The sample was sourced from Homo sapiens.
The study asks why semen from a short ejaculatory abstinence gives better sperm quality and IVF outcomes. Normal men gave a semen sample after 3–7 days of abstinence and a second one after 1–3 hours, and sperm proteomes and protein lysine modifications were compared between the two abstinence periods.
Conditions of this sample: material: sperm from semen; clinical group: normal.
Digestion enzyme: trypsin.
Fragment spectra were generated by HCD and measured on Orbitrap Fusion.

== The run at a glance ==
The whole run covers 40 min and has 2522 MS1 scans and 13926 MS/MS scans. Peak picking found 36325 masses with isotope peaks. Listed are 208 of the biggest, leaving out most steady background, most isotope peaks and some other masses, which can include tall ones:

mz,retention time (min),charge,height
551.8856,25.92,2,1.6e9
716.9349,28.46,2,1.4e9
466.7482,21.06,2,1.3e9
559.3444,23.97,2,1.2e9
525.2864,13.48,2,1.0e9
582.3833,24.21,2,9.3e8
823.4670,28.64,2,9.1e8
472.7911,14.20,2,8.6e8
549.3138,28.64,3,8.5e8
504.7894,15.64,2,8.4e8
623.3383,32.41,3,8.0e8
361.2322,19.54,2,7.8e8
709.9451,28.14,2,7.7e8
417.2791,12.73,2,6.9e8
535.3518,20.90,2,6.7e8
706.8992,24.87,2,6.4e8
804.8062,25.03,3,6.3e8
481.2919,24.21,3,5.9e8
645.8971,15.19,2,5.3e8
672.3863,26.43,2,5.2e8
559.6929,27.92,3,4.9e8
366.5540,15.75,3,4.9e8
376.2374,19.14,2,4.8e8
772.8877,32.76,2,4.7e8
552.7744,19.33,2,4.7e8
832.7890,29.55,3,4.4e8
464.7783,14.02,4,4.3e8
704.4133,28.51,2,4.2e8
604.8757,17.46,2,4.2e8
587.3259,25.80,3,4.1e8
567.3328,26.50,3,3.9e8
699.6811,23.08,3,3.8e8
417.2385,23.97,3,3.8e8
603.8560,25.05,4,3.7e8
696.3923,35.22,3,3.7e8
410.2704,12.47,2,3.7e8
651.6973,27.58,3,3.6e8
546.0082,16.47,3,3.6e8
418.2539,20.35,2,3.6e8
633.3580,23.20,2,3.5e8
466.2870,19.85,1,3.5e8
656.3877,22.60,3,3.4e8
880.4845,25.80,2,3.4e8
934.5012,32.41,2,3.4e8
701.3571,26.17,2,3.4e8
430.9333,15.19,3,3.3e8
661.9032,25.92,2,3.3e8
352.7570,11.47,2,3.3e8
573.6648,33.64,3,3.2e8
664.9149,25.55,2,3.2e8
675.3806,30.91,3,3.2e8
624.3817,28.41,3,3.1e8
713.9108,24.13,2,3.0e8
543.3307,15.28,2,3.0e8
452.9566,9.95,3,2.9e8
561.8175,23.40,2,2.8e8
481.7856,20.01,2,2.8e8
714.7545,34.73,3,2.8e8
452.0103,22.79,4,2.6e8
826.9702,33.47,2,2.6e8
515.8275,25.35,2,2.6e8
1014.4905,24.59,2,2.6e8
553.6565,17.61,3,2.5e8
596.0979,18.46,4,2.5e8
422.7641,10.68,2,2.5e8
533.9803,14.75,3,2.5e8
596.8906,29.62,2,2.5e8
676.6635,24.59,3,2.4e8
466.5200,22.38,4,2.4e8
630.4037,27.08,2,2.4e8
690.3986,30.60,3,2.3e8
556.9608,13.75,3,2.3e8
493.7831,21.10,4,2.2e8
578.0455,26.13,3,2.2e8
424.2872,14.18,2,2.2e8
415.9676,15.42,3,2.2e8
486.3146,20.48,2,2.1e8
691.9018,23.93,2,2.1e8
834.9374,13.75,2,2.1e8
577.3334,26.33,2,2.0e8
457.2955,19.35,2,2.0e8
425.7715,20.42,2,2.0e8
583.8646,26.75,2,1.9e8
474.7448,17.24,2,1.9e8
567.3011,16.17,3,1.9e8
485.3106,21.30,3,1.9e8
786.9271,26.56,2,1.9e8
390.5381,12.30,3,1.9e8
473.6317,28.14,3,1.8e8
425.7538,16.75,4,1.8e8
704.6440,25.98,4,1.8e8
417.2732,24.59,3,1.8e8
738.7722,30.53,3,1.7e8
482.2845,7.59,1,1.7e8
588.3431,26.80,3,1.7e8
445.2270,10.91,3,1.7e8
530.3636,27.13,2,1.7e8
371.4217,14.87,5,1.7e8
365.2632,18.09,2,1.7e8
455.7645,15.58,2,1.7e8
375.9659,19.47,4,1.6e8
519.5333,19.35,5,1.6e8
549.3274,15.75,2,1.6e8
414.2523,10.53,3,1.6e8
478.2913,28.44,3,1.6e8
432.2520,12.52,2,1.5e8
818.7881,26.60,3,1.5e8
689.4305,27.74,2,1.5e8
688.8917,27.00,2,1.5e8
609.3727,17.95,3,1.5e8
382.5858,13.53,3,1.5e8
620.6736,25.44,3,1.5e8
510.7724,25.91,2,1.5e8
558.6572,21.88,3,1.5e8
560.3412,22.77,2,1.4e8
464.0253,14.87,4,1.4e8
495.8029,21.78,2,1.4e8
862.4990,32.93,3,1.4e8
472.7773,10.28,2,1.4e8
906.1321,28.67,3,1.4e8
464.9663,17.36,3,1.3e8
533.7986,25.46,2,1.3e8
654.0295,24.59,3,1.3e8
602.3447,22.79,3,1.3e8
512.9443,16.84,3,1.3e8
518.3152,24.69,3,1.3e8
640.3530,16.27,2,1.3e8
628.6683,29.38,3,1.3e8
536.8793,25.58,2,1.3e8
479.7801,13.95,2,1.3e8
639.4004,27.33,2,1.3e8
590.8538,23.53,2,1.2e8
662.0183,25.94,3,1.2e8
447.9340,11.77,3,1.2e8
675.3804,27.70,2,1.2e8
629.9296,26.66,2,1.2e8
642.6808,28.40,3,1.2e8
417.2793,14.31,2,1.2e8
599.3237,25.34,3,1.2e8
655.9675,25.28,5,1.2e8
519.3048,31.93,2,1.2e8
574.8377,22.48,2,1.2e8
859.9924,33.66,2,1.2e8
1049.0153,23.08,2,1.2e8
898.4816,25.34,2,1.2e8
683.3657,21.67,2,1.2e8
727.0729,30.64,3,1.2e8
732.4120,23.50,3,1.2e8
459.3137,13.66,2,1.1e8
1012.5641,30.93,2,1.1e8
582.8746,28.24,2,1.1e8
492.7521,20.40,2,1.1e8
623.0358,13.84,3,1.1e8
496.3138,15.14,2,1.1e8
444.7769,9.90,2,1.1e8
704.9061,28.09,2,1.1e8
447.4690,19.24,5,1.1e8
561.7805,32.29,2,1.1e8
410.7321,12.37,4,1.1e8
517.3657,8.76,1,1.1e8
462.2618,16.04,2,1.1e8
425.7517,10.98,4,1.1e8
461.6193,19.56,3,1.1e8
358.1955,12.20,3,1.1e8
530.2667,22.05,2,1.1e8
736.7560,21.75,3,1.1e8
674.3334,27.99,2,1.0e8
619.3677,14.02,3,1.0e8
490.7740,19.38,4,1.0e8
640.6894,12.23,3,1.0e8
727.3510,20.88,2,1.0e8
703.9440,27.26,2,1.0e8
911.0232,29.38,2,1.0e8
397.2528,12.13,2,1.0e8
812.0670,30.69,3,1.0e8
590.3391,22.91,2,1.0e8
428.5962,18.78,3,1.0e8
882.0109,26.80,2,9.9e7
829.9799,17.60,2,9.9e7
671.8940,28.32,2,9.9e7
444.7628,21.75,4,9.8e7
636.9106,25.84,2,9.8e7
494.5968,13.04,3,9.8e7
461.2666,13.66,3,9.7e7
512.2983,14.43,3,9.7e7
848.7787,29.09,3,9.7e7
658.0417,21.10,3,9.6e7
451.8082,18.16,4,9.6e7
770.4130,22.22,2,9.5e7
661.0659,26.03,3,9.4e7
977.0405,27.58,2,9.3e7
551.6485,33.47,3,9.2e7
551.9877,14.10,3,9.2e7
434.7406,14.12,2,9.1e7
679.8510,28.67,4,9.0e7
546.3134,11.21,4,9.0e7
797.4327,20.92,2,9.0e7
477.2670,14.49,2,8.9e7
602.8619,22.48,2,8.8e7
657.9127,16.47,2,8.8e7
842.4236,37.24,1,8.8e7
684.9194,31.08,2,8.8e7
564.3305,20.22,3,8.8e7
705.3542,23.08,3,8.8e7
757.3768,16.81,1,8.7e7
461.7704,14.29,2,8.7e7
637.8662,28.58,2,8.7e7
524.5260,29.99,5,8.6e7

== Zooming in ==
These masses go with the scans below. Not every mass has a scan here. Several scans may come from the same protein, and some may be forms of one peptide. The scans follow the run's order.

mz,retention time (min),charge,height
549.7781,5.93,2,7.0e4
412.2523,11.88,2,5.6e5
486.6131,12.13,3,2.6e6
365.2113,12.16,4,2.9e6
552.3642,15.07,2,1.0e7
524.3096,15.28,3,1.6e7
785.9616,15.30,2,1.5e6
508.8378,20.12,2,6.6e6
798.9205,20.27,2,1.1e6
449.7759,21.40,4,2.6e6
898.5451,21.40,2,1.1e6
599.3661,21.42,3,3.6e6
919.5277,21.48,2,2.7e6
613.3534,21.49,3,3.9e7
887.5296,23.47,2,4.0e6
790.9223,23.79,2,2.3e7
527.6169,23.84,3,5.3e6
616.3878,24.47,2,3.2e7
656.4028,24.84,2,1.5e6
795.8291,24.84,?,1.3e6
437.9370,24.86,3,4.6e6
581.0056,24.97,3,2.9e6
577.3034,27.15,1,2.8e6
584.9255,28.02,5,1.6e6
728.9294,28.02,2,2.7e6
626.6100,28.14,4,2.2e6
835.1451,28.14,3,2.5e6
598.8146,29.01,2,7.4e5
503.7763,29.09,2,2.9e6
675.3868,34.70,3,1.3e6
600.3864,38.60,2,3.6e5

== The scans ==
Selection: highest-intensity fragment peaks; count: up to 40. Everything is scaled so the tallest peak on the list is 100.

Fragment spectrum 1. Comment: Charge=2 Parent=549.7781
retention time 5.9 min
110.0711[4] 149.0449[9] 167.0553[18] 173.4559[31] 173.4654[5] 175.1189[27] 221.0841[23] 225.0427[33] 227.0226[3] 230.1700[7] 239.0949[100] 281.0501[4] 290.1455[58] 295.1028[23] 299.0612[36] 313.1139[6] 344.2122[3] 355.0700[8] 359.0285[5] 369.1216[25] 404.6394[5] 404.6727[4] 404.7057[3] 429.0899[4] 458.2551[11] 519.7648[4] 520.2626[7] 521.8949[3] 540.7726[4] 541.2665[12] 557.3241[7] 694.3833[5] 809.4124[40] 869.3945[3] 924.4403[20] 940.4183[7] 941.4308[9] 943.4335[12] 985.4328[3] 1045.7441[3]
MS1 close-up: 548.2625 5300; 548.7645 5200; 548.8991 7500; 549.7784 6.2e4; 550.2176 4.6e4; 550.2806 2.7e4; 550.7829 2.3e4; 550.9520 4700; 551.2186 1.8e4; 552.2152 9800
Interpreted peaks: no assignments
Candidates, best first: not identified

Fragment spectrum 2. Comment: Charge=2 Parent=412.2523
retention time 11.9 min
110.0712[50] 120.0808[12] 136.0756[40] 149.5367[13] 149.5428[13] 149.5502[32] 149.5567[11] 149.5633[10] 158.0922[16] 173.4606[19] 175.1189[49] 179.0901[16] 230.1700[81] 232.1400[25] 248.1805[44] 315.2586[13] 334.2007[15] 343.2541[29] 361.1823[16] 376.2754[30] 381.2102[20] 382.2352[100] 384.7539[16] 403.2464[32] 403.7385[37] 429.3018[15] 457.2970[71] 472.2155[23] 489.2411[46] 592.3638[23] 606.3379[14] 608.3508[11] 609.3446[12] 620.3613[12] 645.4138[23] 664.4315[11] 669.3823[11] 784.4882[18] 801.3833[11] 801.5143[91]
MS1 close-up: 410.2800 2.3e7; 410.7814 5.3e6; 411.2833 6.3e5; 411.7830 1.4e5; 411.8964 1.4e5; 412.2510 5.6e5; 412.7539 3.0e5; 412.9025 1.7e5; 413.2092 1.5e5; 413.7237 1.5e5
Interpreted peaks: no assignments
Candidates, best first: unassigned

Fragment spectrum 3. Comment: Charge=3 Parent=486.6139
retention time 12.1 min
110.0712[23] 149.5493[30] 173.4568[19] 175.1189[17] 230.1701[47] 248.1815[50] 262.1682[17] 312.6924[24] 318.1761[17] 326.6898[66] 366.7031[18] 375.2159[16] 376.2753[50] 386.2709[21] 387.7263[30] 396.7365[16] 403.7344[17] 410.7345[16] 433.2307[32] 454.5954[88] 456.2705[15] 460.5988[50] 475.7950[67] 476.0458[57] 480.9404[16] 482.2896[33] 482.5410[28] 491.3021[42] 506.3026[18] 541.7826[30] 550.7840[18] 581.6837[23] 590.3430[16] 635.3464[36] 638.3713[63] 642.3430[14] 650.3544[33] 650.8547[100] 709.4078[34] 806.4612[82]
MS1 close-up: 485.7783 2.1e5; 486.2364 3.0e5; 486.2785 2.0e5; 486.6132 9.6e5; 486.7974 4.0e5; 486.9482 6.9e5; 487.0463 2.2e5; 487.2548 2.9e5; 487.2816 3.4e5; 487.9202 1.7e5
Interpreted peaks: 110.0712: immonium H, 230.1701: cleaved tag, 262.1682: b2^2, 318.1761: b3-NH3^2, 326.6898: b3^2, 366.7031: b4-NH3^2, 375.2159: b4^2, 376.2753: y1, 386.2709: b1, 403.7344: y5^2, 410.7345: b5^2, 480.9404: precursor-NH3^3, 491.3021: y2, 506.3026: b2-NH3, 541.7826: b7^2, 635.3464: b3-NH3, 638.3713: y3, 709.4078: y4, 806.4612: y5
Candidates, best first:
1. [+229.1629]-RHEPAFDK[+229.1629] (99%)
Protein: Glycine N-methyltransferase (GNMT, Q14749)

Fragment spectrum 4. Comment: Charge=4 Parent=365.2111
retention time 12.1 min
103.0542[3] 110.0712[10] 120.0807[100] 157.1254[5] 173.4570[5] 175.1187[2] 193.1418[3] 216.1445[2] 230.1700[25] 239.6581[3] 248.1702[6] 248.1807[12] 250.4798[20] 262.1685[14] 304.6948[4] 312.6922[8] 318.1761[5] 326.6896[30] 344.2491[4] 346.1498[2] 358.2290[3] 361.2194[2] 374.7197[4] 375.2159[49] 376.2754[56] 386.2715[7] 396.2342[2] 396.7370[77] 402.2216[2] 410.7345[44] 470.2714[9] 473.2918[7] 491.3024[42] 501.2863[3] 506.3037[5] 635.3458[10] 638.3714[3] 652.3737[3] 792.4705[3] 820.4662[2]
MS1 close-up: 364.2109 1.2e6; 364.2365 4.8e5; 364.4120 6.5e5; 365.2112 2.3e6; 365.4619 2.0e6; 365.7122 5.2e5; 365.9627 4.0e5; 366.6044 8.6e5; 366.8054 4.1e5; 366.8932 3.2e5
The same neutral mass as scan 3, in a different charge state and at about the same time. Recurring here: scan 3's b1, b2^2, b3^2, b4^2, b5^2, y1, y2 and y3.
Interpreted peaks: 110.0712: immonium H, 120.0807: immonium F, 230.1700: cleaved tag, 250.4798: b4^3, 262.1685: b2^2, 318.1761: b3-NH3^2, 326.6896: b3^2, 375.2159: b4^2, 376.2754: y1, 386.2715: b1, 402.2216: b5-NH3^2, 410.7345: b5^2, 473.2918: y2-H2O, 491.3024: y2, 506.3037: b2-NH3, 635.3458: b3-NH3, 638.3714: y3, 652.3737: b3, 792.4705: a5, 820.4662: b5
Candidates, best first:
1. [+229.1629]-RHEPAFDK[+229.1629] (99%)
Protein: Glycine N-methyltransferase (GNMT, Q14749)

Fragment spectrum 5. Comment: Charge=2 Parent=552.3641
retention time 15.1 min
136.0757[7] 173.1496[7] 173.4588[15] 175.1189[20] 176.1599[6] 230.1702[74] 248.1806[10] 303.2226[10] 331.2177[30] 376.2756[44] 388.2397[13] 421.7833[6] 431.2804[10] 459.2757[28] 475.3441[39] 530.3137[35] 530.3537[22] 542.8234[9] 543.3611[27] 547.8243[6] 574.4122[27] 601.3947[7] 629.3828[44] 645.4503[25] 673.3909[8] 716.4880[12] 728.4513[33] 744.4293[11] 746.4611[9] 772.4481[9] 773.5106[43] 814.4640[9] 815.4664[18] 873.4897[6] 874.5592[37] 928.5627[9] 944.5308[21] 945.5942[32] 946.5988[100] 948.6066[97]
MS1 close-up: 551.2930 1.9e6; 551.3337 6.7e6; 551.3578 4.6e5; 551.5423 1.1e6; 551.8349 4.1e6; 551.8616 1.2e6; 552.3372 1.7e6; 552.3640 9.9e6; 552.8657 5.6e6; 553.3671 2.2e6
Interpreted peaks: 230.1702: cleaved tag, 303.2226: a1, 331.2177: b1, 376.2756: y1, 388.2397: b2, 431.2804: a3, 459.2757: b3, 475.3441: y2, 530.3137: b4, 543.3611: precursor-H2O^2, 574.4122: y3, 629.3828: b5, 645.4503: y4, 716.4880: y5, 728.4513: b6, 773.5106: y6
Candidates, best first:
1. [+229.1629]-TGAAVVK[+229.1629] (99%)
Protein: Nuclear pore membrane glycoprotein 210-like (NUP210L, Q5VU65)

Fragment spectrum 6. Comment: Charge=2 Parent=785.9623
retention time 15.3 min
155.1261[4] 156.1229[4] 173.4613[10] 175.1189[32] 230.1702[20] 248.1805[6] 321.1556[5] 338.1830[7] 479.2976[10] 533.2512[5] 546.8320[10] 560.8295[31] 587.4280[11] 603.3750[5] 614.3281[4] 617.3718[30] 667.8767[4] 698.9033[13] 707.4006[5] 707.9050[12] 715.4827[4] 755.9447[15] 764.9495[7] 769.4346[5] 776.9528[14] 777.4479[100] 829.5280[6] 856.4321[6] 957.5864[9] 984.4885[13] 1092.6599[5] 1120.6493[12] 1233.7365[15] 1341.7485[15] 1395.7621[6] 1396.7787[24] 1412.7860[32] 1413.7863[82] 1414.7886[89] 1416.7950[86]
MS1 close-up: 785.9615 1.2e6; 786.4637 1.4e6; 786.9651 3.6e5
Interpreted peaks: 175.1189: y1, 230.1702: cleaved tag, 321.1556: y2-NH3, 338.1830: y2, 479.2976: b4^2, 560.8295: b5^2, 587.4280: b1, 614.3281: y4, 617.3718: b6^2, 698.9033: b7^2, 715.4827: b2, 776.9528: precursor-H2O^2, 777.4479: precursor-NH3^2, 829.5280: b3, 856.4321: y6, 957.5864: b4, 984.4885: y7, 1092.6599: a5, 1120.6493: b5, 1233.7365: b6
Candidates, best first:
1. [+229.1629]-K[+229.1629]QNQYIYR (99%)
Protein: Nuclear pore membrane glycoprotein 210-like (NUP210L, Q5VU65)

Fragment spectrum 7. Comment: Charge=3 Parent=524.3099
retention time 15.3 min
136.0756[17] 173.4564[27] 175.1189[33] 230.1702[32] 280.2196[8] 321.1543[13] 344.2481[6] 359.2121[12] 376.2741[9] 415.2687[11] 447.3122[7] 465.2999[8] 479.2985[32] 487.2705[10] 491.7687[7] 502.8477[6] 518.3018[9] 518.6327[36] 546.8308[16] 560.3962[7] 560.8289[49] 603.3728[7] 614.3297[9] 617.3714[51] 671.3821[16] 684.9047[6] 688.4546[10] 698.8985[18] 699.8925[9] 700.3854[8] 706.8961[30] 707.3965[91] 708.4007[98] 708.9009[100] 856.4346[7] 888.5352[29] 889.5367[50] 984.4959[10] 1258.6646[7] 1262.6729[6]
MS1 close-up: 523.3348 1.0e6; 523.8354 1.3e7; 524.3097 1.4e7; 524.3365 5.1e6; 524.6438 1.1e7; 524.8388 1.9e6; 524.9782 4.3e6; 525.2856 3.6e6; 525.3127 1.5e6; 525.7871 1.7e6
Same neutral mass as scan 6, at another charge and at about the same time. Shared peaks include that scan's b4^2, b5^2, b6^2, b7^2, y1, y4, y6 and y7.
Interpreted peaks: 136.0756: immonium Y, 175.1189: y1, 230.1702: cleaved tag, 321.1543: y2-NH3, 415.2687: b3^2, 479.2985: b4^2, 518.3018: precursor-H2O^3, 518.6327: precursor-NH3^3, 560.8289: b5^2, 614.3297: y4, 617.3714: b6^2, 698.8985: b7^2, 856.4346: y6, 984.4959: y7
Candidates, best first:
1. [+229.1629]-K[+229.1629]QNQYIYR (99%)
Protein: Nuclear pore membrane glycoprotein 210-like (NUP210L, Q5VU65)

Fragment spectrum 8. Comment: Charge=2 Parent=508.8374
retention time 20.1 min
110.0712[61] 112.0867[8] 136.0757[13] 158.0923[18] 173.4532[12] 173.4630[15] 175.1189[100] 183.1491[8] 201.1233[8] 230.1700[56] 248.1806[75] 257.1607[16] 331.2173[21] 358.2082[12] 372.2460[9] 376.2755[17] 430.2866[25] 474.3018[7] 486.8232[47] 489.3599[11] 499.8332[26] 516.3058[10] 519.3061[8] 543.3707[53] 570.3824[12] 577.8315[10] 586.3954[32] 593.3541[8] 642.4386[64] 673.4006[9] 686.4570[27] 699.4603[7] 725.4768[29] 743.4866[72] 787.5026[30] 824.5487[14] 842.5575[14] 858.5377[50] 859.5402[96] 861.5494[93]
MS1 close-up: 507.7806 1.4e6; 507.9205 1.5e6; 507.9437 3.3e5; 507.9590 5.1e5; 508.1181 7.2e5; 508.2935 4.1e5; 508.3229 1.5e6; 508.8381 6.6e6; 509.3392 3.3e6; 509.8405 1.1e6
Interpreted peaks: 112.0867: immonium R-NH3, 158.0923: y1-NH3, 175.1189: y1, 201.1233: internal VT, 230.1700: cleaved tag, 257.1607: y2-NH3, 331.2173: b1, 358.2082: y3-NH3, 430.2866: b2, 474.3018: y4, 499.8332: precursor-H2O^2, 543.3707: b3, 642.4386: b4, 686.4570: y6, 725.4768: b5-H2O, 743.4866: b5, 824.5487: b6-H2O, 842.5575: b6
Candidates, best first:
1. [+229.1629]-TVLVTVR (99%)
Protein: Nuclear pore membrane glycoprotein 210-like (NUP210L, Q5VU65)

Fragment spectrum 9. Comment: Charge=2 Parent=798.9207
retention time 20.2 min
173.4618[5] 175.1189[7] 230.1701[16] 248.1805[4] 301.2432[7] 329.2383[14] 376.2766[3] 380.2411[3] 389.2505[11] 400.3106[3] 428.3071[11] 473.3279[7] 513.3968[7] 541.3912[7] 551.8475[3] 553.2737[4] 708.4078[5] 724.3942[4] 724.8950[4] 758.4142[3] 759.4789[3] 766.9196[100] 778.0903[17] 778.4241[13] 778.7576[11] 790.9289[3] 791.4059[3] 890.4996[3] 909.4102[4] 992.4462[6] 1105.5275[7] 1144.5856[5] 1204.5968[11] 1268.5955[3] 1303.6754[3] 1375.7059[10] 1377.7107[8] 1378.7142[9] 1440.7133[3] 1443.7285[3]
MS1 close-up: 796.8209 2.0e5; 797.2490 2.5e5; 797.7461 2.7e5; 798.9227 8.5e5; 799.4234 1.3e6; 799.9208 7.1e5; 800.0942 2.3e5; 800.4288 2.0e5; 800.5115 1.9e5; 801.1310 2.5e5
Interpreted peaks: 175.1189: y1, 230.1701: cleaved tag, 301.2432: a1, 329.2383: b1, 389.2505: y3, 400.3106: a2, 428.3071: b2, 513.3968: a3, 541.3912: b3, 766.9196: precursor-CH4SO^2, 909.4102: y8, 992.4462: y9-CH4SO, 1105.5275: y10-CH4SO, 1144.5856: b9-CH4SO, 1204.5968: y11-CH4SO, 1268.5955: y11
Candidates, best first:
1. [+229.1629]-VVIM[+15.9949]C[+57.0215]ASSDTIR (99%)
Protein: Atrial natriuretic peptide receptor 3 (NPR3, P17342)

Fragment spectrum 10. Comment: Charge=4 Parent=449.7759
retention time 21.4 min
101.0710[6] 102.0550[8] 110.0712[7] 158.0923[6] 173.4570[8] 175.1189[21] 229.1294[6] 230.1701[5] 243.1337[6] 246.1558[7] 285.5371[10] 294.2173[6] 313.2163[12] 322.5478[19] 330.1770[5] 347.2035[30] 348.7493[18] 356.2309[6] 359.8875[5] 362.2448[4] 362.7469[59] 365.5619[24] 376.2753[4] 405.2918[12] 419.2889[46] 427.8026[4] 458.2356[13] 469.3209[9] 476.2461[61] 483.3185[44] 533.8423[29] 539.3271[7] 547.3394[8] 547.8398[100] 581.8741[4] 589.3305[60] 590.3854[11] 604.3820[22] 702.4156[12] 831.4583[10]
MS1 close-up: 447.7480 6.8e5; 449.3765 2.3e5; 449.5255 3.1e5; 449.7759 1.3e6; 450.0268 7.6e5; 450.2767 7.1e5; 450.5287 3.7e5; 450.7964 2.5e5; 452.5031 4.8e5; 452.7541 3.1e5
Interpreted peaks: 101.0710: immonium Q, 102.0550: immonium E, 110.0712: immonium H, 158.0923: y1-NH3, 175.1189: y1, 229.1294: y2-NH3, 230.1701: cleaved tag, 243.1337: internal EL, 246.1558: y2, 294.2173: b1^2, 322.5478: b4^3, 330.1770: y3-NH3, 347.2035: y3, 362.7469: b2^2, 365.5619: b5^3, 419.2889: b3^2, 458.2356: y4-H2O, 476.2461: y4, 483.3185: b4^2, 539.3271: b5-NH3^2, 547.8398: b5^2, 589.3305: y5, 604.3820: b6^2, 702.4156: y6, 831.4583: y7
Candidates, best first:
1. [+229.1629]-K[+229.1629]HLQELLETAR (99%)
Protein: Maestro heat-like repeat-containing protein family member 1 (MROH1, Q8NDA8)

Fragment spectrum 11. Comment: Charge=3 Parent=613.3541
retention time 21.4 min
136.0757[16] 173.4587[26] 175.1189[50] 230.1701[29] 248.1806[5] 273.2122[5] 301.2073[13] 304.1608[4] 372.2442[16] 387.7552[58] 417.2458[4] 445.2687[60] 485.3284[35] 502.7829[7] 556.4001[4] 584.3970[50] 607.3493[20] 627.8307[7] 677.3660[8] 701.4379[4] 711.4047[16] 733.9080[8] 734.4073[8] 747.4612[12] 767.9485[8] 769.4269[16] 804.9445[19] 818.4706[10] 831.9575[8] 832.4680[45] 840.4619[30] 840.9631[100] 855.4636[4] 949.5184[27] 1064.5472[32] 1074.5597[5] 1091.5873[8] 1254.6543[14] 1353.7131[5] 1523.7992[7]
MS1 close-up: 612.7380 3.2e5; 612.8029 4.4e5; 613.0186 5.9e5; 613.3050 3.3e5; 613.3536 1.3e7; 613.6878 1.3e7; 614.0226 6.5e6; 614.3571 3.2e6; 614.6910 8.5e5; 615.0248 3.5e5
Interpreted peaks: 136.0757: immonium Y, 175.1189: y1, 230.1701: cleaved tag, 273.2122: a1, 301.2073: b1, 304.1608: y2, 372.2442: b2, 387.7552: y4^2, 417.2458: y3, 445.2687: y5^2, 485.3284: b3, 502.7829: y6^2, 556.4001: a4, 584.3970: b4, 607.3493: precursor-H2O^3, 627.8307: y8^2, 677.3660: y9^2, 711.4047: b9^2, 733.9080: y10^2, 734.4073: y10^2 13C, 747.4612: b5, 767.9485: b10^2, 769.4269: y11^2, 832.4680: b11^2, 949.5184: b7, 1064.5472: b8, 1074.5597: y7-NH3, 1091.5873: y7, 1254.6543: y8, 1353.7131: y9
Candidates, best first:
1. [+229.1629]-AALVYSDDK[+229.1629]LER (99%)
Protein: Atrial natriuretic peptide receptor 3 (NPR3, P17342)

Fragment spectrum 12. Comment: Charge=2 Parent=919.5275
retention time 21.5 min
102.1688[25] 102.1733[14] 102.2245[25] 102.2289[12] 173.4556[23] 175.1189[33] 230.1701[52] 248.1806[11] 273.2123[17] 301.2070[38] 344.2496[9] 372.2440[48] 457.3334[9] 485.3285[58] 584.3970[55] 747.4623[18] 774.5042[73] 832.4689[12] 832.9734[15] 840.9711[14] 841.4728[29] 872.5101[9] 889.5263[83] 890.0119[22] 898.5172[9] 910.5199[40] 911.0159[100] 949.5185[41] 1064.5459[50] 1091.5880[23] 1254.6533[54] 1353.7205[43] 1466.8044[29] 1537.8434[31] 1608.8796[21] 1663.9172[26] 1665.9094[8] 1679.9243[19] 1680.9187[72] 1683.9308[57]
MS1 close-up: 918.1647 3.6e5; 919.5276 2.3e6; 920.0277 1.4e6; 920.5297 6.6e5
The same neutral mass as scan 11, in a different charge state and at about the same time. The peaks in common include that scan's b5, b7, b8, b11^2, y1, y7, y8 and y9.
Interpreted peaks: 175.1189: y1, 230.1701: cleaved tag, 273.2123: a1, 301.2070: b1, 344.2496: a2, 372.2440: b2, 457.3334: a3, 485.3285: b3, 584.3970: b4, 747.4623: b5, 774.5042: y4, 832.4689: b11^2, 832.9734: b11^2 13C, 872.5101: y5-NH3, 889.5263: y5, 910.5199: precursor-H2O^2, 911.0159: precursor-NH3^2, 949.5185: b7, 1064.5459: b8, 1091.5880: y7, 1254.6533: y8, 1353.7205: y9, 1466.8044: y10, 1537.8434: y11, 1663.9172: b11
Candidates, best first:
1. [+229.1629]-AALVYSDDK[+229.1629]LER (99%)
Protein: Atrial natriuretic peptide receptor 3 (NPR3, P17342)

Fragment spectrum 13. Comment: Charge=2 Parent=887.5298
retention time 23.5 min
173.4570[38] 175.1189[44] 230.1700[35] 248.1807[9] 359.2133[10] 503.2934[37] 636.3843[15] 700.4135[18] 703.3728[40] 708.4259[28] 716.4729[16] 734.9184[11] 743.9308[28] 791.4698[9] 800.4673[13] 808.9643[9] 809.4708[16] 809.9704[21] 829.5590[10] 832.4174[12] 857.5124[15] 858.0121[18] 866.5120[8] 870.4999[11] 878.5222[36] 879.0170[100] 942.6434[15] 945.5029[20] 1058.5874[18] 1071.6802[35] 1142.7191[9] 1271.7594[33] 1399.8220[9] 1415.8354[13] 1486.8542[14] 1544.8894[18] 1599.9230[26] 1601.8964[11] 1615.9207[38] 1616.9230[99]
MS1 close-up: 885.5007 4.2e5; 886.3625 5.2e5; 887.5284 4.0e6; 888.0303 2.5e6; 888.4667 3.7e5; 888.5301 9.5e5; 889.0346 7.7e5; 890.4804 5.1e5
Interpreted peaks: 175.1189: y1, 230.1700: cleaved tag, 359.2133: b1, 503.2934: y4, 636.3843: b7^2, 700.4135: b8^2, 703.3728: y6, 708.4259: y10^2, 716.4729: b2, 734.9184: b9-H2O^2, 743.9308: b9^2, 791.4698: b10-H2O^2, 800.4673: b10^2, 829.5590: b3, 832.4174: y7, 878.5222: precursor-H2O^2, 879.0170: precursor-NH3^2, 942.6434: b4, 945.5029: y8, 1058.5874: y9, 1071.6802: b5, 1142.7191: b6, 1271.7594: b7, 1399.8220: b8, 1415.8354: y10, 1486.8542: b9, 1599.9230: b10
Candidates, best first:
1. [+229.1629]-EK[+229.1629]LLEAEQSLR (99%)
Protein: Tektin-4 (TEKT4, Q8WW24)

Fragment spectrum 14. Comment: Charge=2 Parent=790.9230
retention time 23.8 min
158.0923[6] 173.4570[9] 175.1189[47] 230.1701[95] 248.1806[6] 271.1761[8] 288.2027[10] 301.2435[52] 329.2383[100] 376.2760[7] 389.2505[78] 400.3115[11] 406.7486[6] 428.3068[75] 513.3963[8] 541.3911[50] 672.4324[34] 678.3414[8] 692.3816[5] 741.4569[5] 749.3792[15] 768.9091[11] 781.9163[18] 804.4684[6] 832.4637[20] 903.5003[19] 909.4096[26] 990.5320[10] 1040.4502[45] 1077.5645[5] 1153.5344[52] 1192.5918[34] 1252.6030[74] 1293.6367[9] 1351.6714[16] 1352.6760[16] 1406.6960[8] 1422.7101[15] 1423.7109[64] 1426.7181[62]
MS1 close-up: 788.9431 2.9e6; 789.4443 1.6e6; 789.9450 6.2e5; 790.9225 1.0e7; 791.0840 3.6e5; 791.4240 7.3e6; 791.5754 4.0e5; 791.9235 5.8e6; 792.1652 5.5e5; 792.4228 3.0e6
Relative to scan 9, the neutral mass is about 16.00 Da lighter. Recurring here: scan 9's b1, b2, b3, y1, y3 and y8. Moved by the same mass: that scan's y11 to 1252.6030.
Interpreted peaks: 158.0923: y1-NH3, 175.1189: y1, 230.1701: cleaved tag, 271.1761: y2-NH3, 288.2027: y2, 301.2435: a1, 329.2383: b1, 389.2505: y3, 400.3115: a2, 428.3068: b2, 513.3963: a3, 541.3911: b3, 672.4324: b4, 678.3414: y6, 749.3792: y7, 781.9163: precursor-H2O^2, 804.4684: a5, 832.4637: b5, 903.5003: b6, 909.4096: y8, 990.5320: b7, 1040.4502: y9, 1077.5645: b8, 1153.5344: y10, 1192.5918: b9, 1252.6030: y11, 1293.6367: b10
Candidates, best first:
1. [+229.1629]-VVIMC[+57.0215]ASSDTIR (99%)
Protein: Atrial natriuretic peptide receptor 3 (NPR3, P17342)

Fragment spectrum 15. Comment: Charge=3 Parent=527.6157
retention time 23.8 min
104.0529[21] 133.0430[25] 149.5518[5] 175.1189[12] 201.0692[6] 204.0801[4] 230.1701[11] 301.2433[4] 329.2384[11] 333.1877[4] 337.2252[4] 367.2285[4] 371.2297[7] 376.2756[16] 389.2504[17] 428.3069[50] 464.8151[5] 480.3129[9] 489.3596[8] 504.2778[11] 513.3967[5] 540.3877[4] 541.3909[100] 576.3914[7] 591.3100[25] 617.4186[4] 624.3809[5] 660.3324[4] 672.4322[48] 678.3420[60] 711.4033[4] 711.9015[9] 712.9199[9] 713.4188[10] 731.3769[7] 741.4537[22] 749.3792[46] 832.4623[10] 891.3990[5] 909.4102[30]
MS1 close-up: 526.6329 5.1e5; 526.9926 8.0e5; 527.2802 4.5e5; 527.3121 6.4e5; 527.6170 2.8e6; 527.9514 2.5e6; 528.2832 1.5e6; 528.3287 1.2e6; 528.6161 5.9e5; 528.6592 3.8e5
The same neutral mass as scan 14, in a different charge state and at about the same time. Shared peaks include scan 14's b3, b4, b5, y1, y3, y6, y7 and y8.
Interpreted peaks: 104.0529: immonium M, 133.0430: immonium C(cam), 175.1189: y1, 230.1701: cleaved tag, 301.2433: a1, 329.2384: b1, 389.2504: y3, 428.3069: b2, 504.2778: y4, 513.3967: a3, 541.3909: b3, 591.3100: y5, 660.3324: y6-H2O, 672.4322: b4, 678.3420: y6, 749.3792: y7, 832.4623: b5, 891.3990: y8-H2O, 909.4102: y8
Candidates, best first:
1. [+229.1629]-VVIMC[+57.0215]ASSDTIR (99%)
Protein: Atrial natriuretic peptide receptor 3 (NPR3, P17342)

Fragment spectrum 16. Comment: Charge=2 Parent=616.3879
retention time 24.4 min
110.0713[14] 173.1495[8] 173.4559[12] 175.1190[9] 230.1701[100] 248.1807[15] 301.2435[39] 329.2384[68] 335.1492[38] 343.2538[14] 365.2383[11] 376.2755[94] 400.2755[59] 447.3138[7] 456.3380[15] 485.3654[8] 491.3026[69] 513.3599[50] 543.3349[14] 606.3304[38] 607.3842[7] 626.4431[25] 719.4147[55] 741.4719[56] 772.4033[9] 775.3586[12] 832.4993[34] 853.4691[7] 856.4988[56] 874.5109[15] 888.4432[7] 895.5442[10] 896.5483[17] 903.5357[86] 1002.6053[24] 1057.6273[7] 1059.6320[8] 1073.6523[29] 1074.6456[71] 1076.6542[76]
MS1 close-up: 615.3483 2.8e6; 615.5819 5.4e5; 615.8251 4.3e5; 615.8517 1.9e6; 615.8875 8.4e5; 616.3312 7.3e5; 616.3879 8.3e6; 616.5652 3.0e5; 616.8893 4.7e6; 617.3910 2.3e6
Interpreted peaks: 230.1701: cleaved tag, 301.2435: a1, 329.2384: b1, 376.2755: y1, 400.2755: b2, 485.3654: a3, 491.3026: y2, 513.3599: b3, 606.3304: y3, 607.3842: precursor-H2O^2, 626.4431: b4, 719.4147: y4, 741.4719: b5, 832.4993: y5, 856.4988: b6, 903.5357: y6
Candidates, best first:
1. [+229.1629]-VAILDDK[+229.1629] (99%)
Protein: Nuclear pore membrane glycoprotein 210-like (NUP210L, Q5VU65)

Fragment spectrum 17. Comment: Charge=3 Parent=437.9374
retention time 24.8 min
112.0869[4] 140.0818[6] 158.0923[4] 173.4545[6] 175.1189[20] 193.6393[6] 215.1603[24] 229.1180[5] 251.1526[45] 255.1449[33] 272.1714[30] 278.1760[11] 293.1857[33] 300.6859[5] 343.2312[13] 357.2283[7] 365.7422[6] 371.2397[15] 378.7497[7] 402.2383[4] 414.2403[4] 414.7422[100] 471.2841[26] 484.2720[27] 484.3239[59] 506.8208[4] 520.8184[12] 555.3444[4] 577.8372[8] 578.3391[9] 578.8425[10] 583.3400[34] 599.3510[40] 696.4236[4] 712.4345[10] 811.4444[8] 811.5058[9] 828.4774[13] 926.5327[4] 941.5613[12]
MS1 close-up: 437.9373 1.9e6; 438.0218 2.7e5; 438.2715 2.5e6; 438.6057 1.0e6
Interpreted peaks: 112.0869: immonium R-NH3, 158.0923: y1-NH3, 175.1189: y1, 193.6393: b1^2, 229.1180: internal LD, 251.1526: b2^2, 255.1449: y2-NH3, 272.1714: y2, 300.6859: b3^2, 357.2283: b4^2, 371.2397: y3, 414.7422: b5^2, 471.2841: b6^2, 484.2720: b2-NH3, 484.3239: y4, 520.8184: b7^2, 583.3400: b3-NH3, 599.3510: y5, 696.4236: b4-NH3, 712.4345: y6, 811.4444: b5-NH3, 811.5058: y7, 828.4774: b5, 926.5327: y8, 941.5613: b6
Candidates, best first:
1. [+229.1629]-RDVLDLVPR (99%)
Protein: Nuclear pore membrane glycoprotein 210-like (NUP210L, Q5VU65)

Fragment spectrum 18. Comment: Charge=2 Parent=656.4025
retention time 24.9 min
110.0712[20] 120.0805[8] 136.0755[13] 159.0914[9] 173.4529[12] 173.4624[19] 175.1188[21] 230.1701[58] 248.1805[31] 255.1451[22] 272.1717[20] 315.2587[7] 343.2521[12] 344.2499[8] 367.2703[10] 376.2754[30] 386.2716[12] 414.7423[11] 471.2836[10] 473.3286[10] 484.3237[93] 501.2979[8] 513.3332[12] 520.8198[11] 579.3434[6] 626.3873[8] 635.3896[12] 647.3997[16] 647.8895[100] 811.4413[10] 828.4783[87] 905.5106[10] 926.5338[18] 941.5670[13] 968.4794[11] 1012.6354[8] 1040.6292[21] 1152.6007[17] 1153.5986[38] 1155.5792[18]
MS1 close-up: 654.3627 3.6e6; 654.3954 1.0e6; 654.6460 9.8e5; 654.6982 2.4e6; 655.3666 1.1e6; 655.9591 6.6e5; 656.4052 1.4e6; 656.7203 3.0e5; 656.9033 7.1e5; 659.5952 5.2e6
The same neutral mass as scan 17, at another charge and at about the same time. The peaks in common include scan 17's b5^2, b6, b6^2, b7^2, y1, y2, y4 and y8.
Interpreted peaks: 175.1188: y1, 230.1701: cleaved tag, 255.1451: y2-NH3, 272.1717: y2, 386.2716: b1, 414.7423: b5^2, 471.2836: b6^2, 484.3237: y4, 501.2979: b2, 520.8198: b7^2, 647.3997: precursor-H2O^2, 647.8895: precursor-NH3^2, 828.4783: b5, 926.5338: y8, 941.5670: b6, 1012.6354: a7, 1040.6292: b7
Candidates, best first:
1. [+229.1629]-RDVLDLVPR (99%)
Protein: Nuclear pore membrane glycoprotein 210-like (NUP210L, Q5VU65)

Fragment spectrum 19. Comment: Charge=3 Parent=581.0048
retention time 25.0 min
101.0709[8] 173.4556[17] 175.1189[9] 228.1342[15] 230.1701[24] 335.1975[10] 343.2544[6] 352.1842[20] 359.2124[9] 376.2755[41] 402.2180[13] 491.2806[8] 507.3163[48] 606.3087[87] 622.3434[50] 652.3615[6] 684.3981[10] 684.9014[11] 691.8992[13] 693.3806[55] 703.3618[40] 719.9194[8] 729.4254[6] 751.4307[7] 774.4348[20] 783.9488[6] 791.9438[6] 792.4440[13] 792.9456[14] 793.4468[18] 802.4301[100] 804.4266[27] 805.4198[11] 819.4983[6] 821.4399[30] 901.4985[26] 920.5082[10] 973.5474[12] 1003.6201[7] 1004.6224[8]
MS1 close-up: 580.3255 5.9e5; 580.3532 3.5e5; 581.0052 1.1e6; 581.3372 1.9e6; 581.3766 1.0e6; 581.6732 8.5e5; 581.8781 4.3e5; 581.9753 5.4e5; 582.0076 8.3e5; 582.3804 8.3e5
Interpreted peaks: 101.0709: immonium Q, 175.1189: y1, 230.1701: cleaved tag, 335.1975: b4^2, 359.2124: b1, 652.3615: b4-NH3, 684.3981: b10^2, 684.9014: b10^2 13C, 691.8992: y12^2, 719.9194: b11^2, 729.4254: y6, 751.4307: b5-NH3, 783.9488: b12^2, 973.5474: y8
Candidates, best first:
1. [+229.1629]-EPGRVPFLLEAQR (90%)
Protein: Nuclear pore membrane glycoprotein 210-like (NUP210L, Q5VU65)

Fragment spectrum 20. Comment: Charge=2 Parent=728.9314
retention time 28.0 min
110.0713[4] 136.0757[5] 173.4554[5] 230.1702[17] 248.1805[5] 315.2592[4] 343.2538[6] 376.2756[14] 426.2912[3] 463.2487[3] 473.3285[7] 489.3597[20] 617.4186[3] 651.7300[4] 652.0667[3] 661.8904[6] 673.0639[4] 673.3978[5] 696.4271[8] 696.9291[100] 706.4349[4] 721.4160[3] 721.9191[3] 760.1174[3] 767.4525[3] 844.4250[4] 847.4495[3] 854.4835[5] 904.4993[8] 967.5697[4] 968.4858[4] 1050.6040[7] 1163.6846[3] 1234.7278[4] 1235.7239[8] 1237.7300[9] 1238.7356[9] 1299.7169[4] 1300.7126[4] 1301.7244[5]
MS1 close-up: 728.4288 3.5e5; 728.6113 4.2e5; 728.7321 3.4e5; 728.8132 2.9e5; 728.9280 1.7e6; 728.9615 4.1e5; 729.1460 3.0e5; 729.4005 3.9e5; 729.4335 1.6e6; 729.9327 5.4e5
Interpreted peaks: 136.0757: immonium Y, 230.1702: cleaved tag, 315.2592: a1, 343.2538: b1, 376.2756: y1, 426.2912: b2-CH4SO, 489.3597: y2, 696.9291: precursor-CH4SO^2, 767.4525: y4, 854.4835: y5, 904.4993: b6-CH4SO, 967.5697: y6, 968.4858: b6, 1050.6040: y7-CH4SO
Candidates, best first:
1. [+229.1629]-LM[+15.9949]LSYDLK[+229.1629] (99%)
Protein: Nuclear pore membrane glycoprotein 210-like (NUP210L, Q5VU65)

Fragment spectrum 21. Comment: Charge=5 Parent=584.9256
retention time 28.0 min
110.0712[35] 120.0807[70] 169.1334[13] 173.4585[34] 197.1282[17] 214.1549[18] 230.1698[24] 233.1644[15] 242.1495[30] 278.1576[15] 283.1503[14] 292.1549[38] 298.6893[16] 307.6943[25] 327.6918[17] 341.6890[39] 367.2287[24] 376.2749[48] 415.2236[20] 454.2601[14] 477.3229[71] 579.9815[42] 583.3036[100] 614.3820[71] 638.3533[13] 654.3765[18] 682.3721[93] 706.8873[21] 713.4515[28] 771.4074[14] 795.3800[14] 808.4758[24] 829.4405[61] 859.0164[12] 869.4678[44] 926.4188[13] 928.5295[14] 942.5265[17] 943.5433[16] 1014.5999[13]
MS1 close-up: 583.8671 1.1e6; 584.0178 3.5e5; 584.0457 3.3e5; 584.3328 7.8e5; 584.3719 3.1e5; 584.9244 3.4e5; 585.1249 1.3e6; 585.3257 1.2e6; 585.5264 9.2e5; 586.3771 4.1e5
Interpreted peaks: 110.0712: immonium H, 120.0807: immonium F, 169.1334: internal PV-CO, 197.1282: internal PV, 214.1549: internal LQ-CO, 230.1698: cleaved tag, 242.1495: internal LQ, 283.1503: b3-H2O^2, 292.1549: b3^2, 298.6893: y3-H2O^2, 307.6943: y3^2, 341.6890: b4^2, 367.2287: b1, 376.2749: y1, 415.2236: b5^2, 454.2601: b2, 477.3229: y2, 579.9815: y13^3, 583.3036: b3, 614.3820: y3, 638.3533: y9^2, 654.3765: a4, 682.3721: b4, 706.8873: y10^2, 713.4515: y4, 771.4074: y11^2, 829.4405: b5, 869.4678: y13^2, 942.5265: b6, 1014.5999: y7
Candidates, best first:
1. [+229.1629]-HSEVFLQLPVEHNFAMVVHTK[+229.1629] (99%)
Protein: Nuclear pore membrane glycoprotein 210-like (NUP210L, Q5VU65)

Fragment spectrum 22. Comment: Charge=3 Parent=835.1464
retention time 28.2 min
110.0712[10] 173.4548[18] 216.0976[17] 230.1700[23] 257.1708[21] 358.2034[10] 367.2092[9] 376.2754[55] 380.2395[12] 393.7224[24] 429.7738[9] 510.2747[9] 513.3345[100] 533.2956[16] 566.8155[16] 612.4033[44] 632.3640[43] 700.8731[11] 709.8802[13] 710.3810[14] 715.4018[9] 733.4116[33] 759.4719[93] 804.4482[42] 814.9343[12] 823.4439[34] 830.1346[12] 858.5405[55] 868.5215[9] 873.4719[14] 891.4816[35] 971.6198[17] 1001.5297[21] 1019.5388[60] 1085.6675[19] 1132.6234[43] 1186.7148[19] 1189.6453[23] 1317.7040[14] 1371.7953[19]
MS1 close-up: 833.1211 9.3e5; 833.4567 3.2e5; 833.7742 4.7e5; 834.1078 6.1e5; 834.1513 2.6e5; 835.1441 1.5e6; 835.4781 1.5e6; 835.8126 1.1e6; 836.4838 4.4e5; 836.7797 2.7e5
Interpreted peaks: 110.0712: immonium H, 216.0976: internal SQ, 230.1700: cleaved tag, 257.1708: y2^2, 376.2754: y1, 380.2395: y4^2, 429.7738: y5^2, 513.3345: y2, 533.2956: b3, 612.4033: y3, 632.3640: b4, 715.4018: b5-H2O, 733.4116: b5, 759.4719: y4, 804.4482: b6, 858.5405: y5, 873.4719: b7-H2O, 891.4816: b7, 971.6198: y6, 1001.5297: b8-H2O, 1019.5388: b8, 1085.6675: y7, 1132.6234: b9, 1186.7148: y8, 1189.6453: b10, 1317.7040: b11, 1371.7953: y10
Candidates, best first:
1. [+229.1629]-TAMVTASQLGQTNLVFVHK[+229.1629] (99%)
Protein: Nuclear pore membrane glycoprotein 210-like (NUP210L, Q5VU65)

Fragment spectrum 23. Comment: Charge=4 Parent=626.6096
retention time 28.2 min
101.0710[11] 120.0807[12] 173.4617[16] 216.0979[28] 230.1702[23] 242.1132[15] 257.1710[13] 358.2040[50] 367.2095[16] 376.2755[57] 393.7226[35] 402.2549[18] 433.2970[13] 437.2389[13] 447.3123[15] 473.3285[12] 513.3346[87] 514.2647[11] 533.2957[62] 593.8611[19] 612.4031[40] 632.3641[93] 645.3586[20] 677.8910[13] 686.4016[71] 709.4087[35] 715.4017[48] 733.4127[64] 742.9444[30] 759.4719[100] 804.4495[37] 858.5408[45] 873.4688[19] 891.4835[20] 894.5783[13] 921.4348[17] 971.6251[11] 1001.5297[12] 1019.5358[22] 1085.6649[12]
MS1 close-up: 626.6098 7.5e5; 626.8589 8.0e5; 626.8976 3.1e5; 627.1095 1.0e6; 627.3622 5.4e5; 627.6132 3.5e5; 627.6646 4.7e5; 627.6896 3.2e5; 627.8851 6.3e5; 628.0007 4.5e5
Same neutral mass as scan 22, at another charge and at about the same time. Shared peaks include that scan's y1, y2, y2^2, y3, y4, y5, y6 and y7.
Interpreted peaks: 101.0710: immonium Q, 120.0807: immonium F, 216.0979: internal SQ, 230.1702: cleaved tag, 257.1710: y2^2, 376.2755: y1, 402.2549: b2, 513.3346: y2, 533.2957: b3, 593.8611: y8^2, 612.4031: y3, 632.3641: b4, 677.8910: y10-NH3^2, 686.4016: y10^2, 715.4017: b5-H2O, 733.4127: b5, 742.9444: y11^2, 759.4719: y4, 804.4495: b6, 858.5408: y5, 873.4688: b7-H2O, 891.4835: b7, 971.6251: y6, 1001.5297: b8-H2O, 1019.5358: b8, 1085.6649: y7
Candidates, best first:
1. [+229.1629]-TAMVTASQLGQTNLVFVHK[+229.1629] (99%)
Protein: Nuclear pore membrane glycoprotein 210-like (NUP210L, Q5VU65)

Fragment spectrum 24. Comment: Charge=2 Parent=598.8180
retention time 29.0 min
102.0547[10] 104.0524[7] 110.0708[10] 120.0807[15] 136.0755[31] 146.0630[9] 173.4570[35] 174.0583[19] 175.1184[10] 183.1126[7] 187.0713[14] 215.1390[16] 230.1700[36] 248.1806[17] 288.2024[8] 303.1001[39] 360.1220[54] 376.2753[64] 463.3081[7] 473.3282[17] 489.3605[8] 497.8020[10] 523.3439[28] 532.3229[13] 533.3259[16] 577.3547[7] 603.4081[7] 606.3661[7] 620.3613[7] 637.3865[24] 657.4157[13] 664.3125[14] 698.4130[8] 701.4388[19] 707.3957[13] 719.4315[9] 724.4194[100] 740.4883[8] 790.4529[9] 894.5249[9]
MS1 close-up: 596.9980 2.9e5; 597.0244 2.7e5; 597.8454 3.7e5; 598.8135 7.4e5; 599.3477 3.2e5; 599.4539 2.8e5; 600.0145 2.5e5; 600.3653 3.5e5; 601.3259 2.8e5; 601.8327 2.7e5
Interpreted peaks: 102.0547: immonium E, 104.0524: immonium M, 120.0807: immonium F, 146.0630: a1, 174.0583: b1, 187.0713: internal EG, 230.1700: cleaved tag, 303.1001: b2, 360.1220: b3, 376.2753: y1, 523.3439: y2, 620.3613: y3-NH3, 637.3865: y3, 707.3957: y4-NH3, 724.4194: y4, 894.5249: y6
Candidates, best first:
1. [+42.0106]-MEGISNFK[+229.1629] (90%)
Protein: Lymphokine-activated killer T-cell-originated protein kinase (PBK, Q96KB5)

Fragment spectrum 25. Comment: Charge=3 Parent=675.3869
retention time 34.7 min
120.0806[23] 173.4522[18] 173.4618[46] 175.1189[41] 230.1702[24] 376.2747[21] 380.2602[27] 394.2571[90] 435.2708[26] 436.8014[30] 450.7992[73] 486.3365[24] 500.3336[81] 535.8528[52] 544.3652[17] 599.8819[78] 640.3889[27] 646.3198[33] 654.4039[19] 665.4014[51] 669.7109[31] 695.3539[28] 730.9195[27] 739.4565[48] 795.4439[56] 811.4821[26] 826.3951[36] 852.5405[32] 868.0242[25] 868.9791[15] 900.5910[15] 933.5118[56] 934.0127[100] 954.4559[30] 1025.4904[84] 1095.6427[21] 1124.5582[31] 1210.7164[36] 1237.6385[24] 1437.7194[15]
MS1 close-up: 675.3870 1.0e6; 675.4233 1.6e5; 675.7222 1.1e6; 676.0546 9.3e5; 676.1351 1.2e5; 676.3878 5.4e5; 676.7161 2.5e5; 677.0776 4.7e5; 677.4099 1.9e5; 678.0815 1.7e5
Interpreted peaks: 120.0806: immonium F, 175.1189: y1, 230.1702: cleaved tag, 394.2571: b3^2, 435.2708: y3, 450.7992: b4^2, 500.3336: b5^2, 535.8528: b6^2, 599.8819: b7^2, 665.4014: b8^2, 669.7109: precursor-NH3^3, 695.3539: y5, 730.9195: b9^2, 795.4439: b10^2, 826.3951: y6, 868.9791: b11^2, 900.5910: b4, 954.4559: y7, 1025.4904: y8, 1124.5582: y9, 1237.6385: y10, 1437.7194: y12
Candidates, best first:
1. [+229.1629]-K[+229.1629]AELVAQMMEFIR (99%)
Protein: Maestro heat-like repeat-containing protein family member 1 (MROH1, Q8NDA8)

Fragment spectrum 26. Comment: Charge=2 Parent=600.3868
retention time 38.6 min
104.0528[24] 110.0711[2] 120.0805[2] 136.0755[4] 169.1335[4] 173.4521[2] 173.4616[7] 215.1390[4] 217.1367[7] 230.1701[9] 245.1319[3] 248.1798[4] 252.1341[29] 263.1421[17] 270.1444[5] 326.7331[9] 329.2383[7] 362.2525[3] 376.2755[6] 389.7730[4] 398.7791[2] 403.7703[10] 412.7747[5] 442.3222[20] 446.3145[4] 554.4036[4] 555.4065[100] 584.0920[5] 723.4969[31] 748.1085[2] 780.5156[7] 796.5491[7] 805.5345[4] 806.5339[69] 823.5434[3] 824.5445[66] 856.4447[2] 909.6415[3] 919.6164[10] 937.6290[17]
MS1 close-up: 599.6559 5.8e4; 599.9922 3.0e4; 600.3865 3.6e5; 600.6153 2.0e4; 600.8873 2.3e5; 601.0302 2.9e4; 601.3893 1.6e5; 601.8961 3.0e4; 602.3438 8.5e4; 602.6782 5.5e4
Interpreted peaks: 104.0528: immonium M, 215.1390: internal TL, 230.1701: cleaved tag, 245.1319: y2-H2O, 252.1341: internal PAT-H2O, 263.1421: y2, 270.1444: internal PAT, 329.2383: b1, 442.3222: b2, 555.4065: b3, 723.4969: b5, 796.5491: a6, 806.5339: b6-H2O, 824.5445: b6, 919.6164: b7-H2O, 937.6290: b7
Candidates, best first:
1. [+229.1629]-VLLPATLML (99%)
Protein: Nuclear pore membrane glycoprotein 210-like (NUP210L, Q5VU65)

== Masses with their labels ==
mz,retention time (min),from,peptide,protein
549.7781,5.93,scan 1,unlabelled,-
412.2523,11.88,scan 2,unlabelled,-
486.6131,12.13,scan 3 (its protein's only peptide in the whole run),[+229.1629]-RHEPAFDK[+229.1629],GNMT (rests on one peptide)
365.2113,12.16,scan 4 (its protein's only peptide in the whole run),[+229.1629]-RHEPAFDK[+229.1629],GNMT (rests on one peptide)
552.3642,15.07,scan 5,[+229.1629]-TGAAVVK[+229.1629],NUP210L
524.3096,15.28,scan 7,[+229.1629]-K[+229.1629]QNQYIYR,NUP210L
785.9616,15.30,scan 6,[+229.1629]-K[+229.1629]QNQYIYR,NUP210L
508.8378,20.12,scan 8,[+229.1629]-TVLVTVR,NUP210L
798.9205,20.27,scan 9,[+229.1629]-VVIM[+15.9949]C[+57.0215]ASSDTIR,NPR3
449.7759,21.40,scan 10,[+229.1629]-K[+229.1629]HLQELLETAR,MROH1
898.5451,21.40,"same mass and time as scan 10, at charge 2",[+229.1629]-K[+229.1629]HLQELLETAR,MROH1
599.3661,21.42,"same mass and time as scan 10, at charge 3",[+229.1629]-K[+229.1629]HLQELLETAR,MROH1
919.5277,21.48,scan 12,[+229.1629]-AALVYSDDK[+229.1629]LER,NPR3
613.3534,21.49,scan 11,[+229.1629]-AALVYSDDK[+229.1629]LER,NPR3
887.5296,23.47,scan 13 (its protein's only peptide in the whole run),[+229.1629]-EK[+229.1629]LLEAEQSLR,TEKT4 (rests on one peptide)
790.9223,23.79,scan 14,[+229.1629]-VVIMC[+57.0215]ASSDTIR,NPR3
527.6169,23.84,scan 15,[+229.1629]-VVIMC[+57.0215]ASSDTIR,NPR3
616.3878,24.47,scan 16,[+229.1629]-VAILDDK[+229.1629],NUP210L
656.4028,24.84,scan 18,[+229.1629]-RDVLDLVPR,NUP210L
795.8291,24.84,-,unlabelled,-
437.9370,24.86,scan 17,[+229.1629]-RDVLDLVPR,NUP210L
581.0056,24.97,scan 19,[+229.1629]-EPGRVPFLLEAQR,NUP210L
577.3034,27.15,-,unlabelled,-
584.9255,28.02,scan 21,[+229.1629]-HSEVFLQLPVEHNFAMVVHTK[+229.1629],NUP210L
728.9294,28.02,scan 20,[+229.1629]-LM[+15.9949]LSYDLK[+229.1629],NUP210L
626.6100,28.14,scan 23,[+229.1629]-TAMVTASQLGQTNLVFVHK[+229.1629],NUP210L
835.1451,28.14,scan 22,[+229.1629]-TAMVTASQLGQTNLVFVHK[+229.1629],NUP210L
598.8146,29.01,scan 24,[+42.0106]-MEGISNFK[+229.1629],PBK
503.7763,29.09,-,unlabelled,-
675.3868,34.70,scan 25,[+229.1629]-K[+229.1629]AELVAQMMEFIR,MROH1
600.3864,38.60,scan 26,[+229.1629]-VLLPATLML,NUP210L

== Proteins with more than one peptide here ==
- Scans 5, 6, 7, 8, 16, 17, 18, 19, 20, 21, 22, 23 and 26: 10 peptides of Nuclear pore membrane glycoprotein 210-like (NUP210L, Q5VU65). These scans cover residues 51-63, 224-230, 311-336, 713-720, 999-1005, 1221-1250, 1560-1567 and 1607-1615 of its 1888 residues.
- Scans 9, 11, 12, 14 and 15: 2 peptides of Atrial natriuretic peptide receptor 3 (NPR3, P17342). These scans cover residues 200-211 and 257-268 of its 541 residues.
- Scans 10 and 25: 2 peptides of Maestro heat-like repeat-containing protein family member 1 (MROH1, Q8NDA8). These scans cover residues 667-677 and 817-829 of its 1641 residues.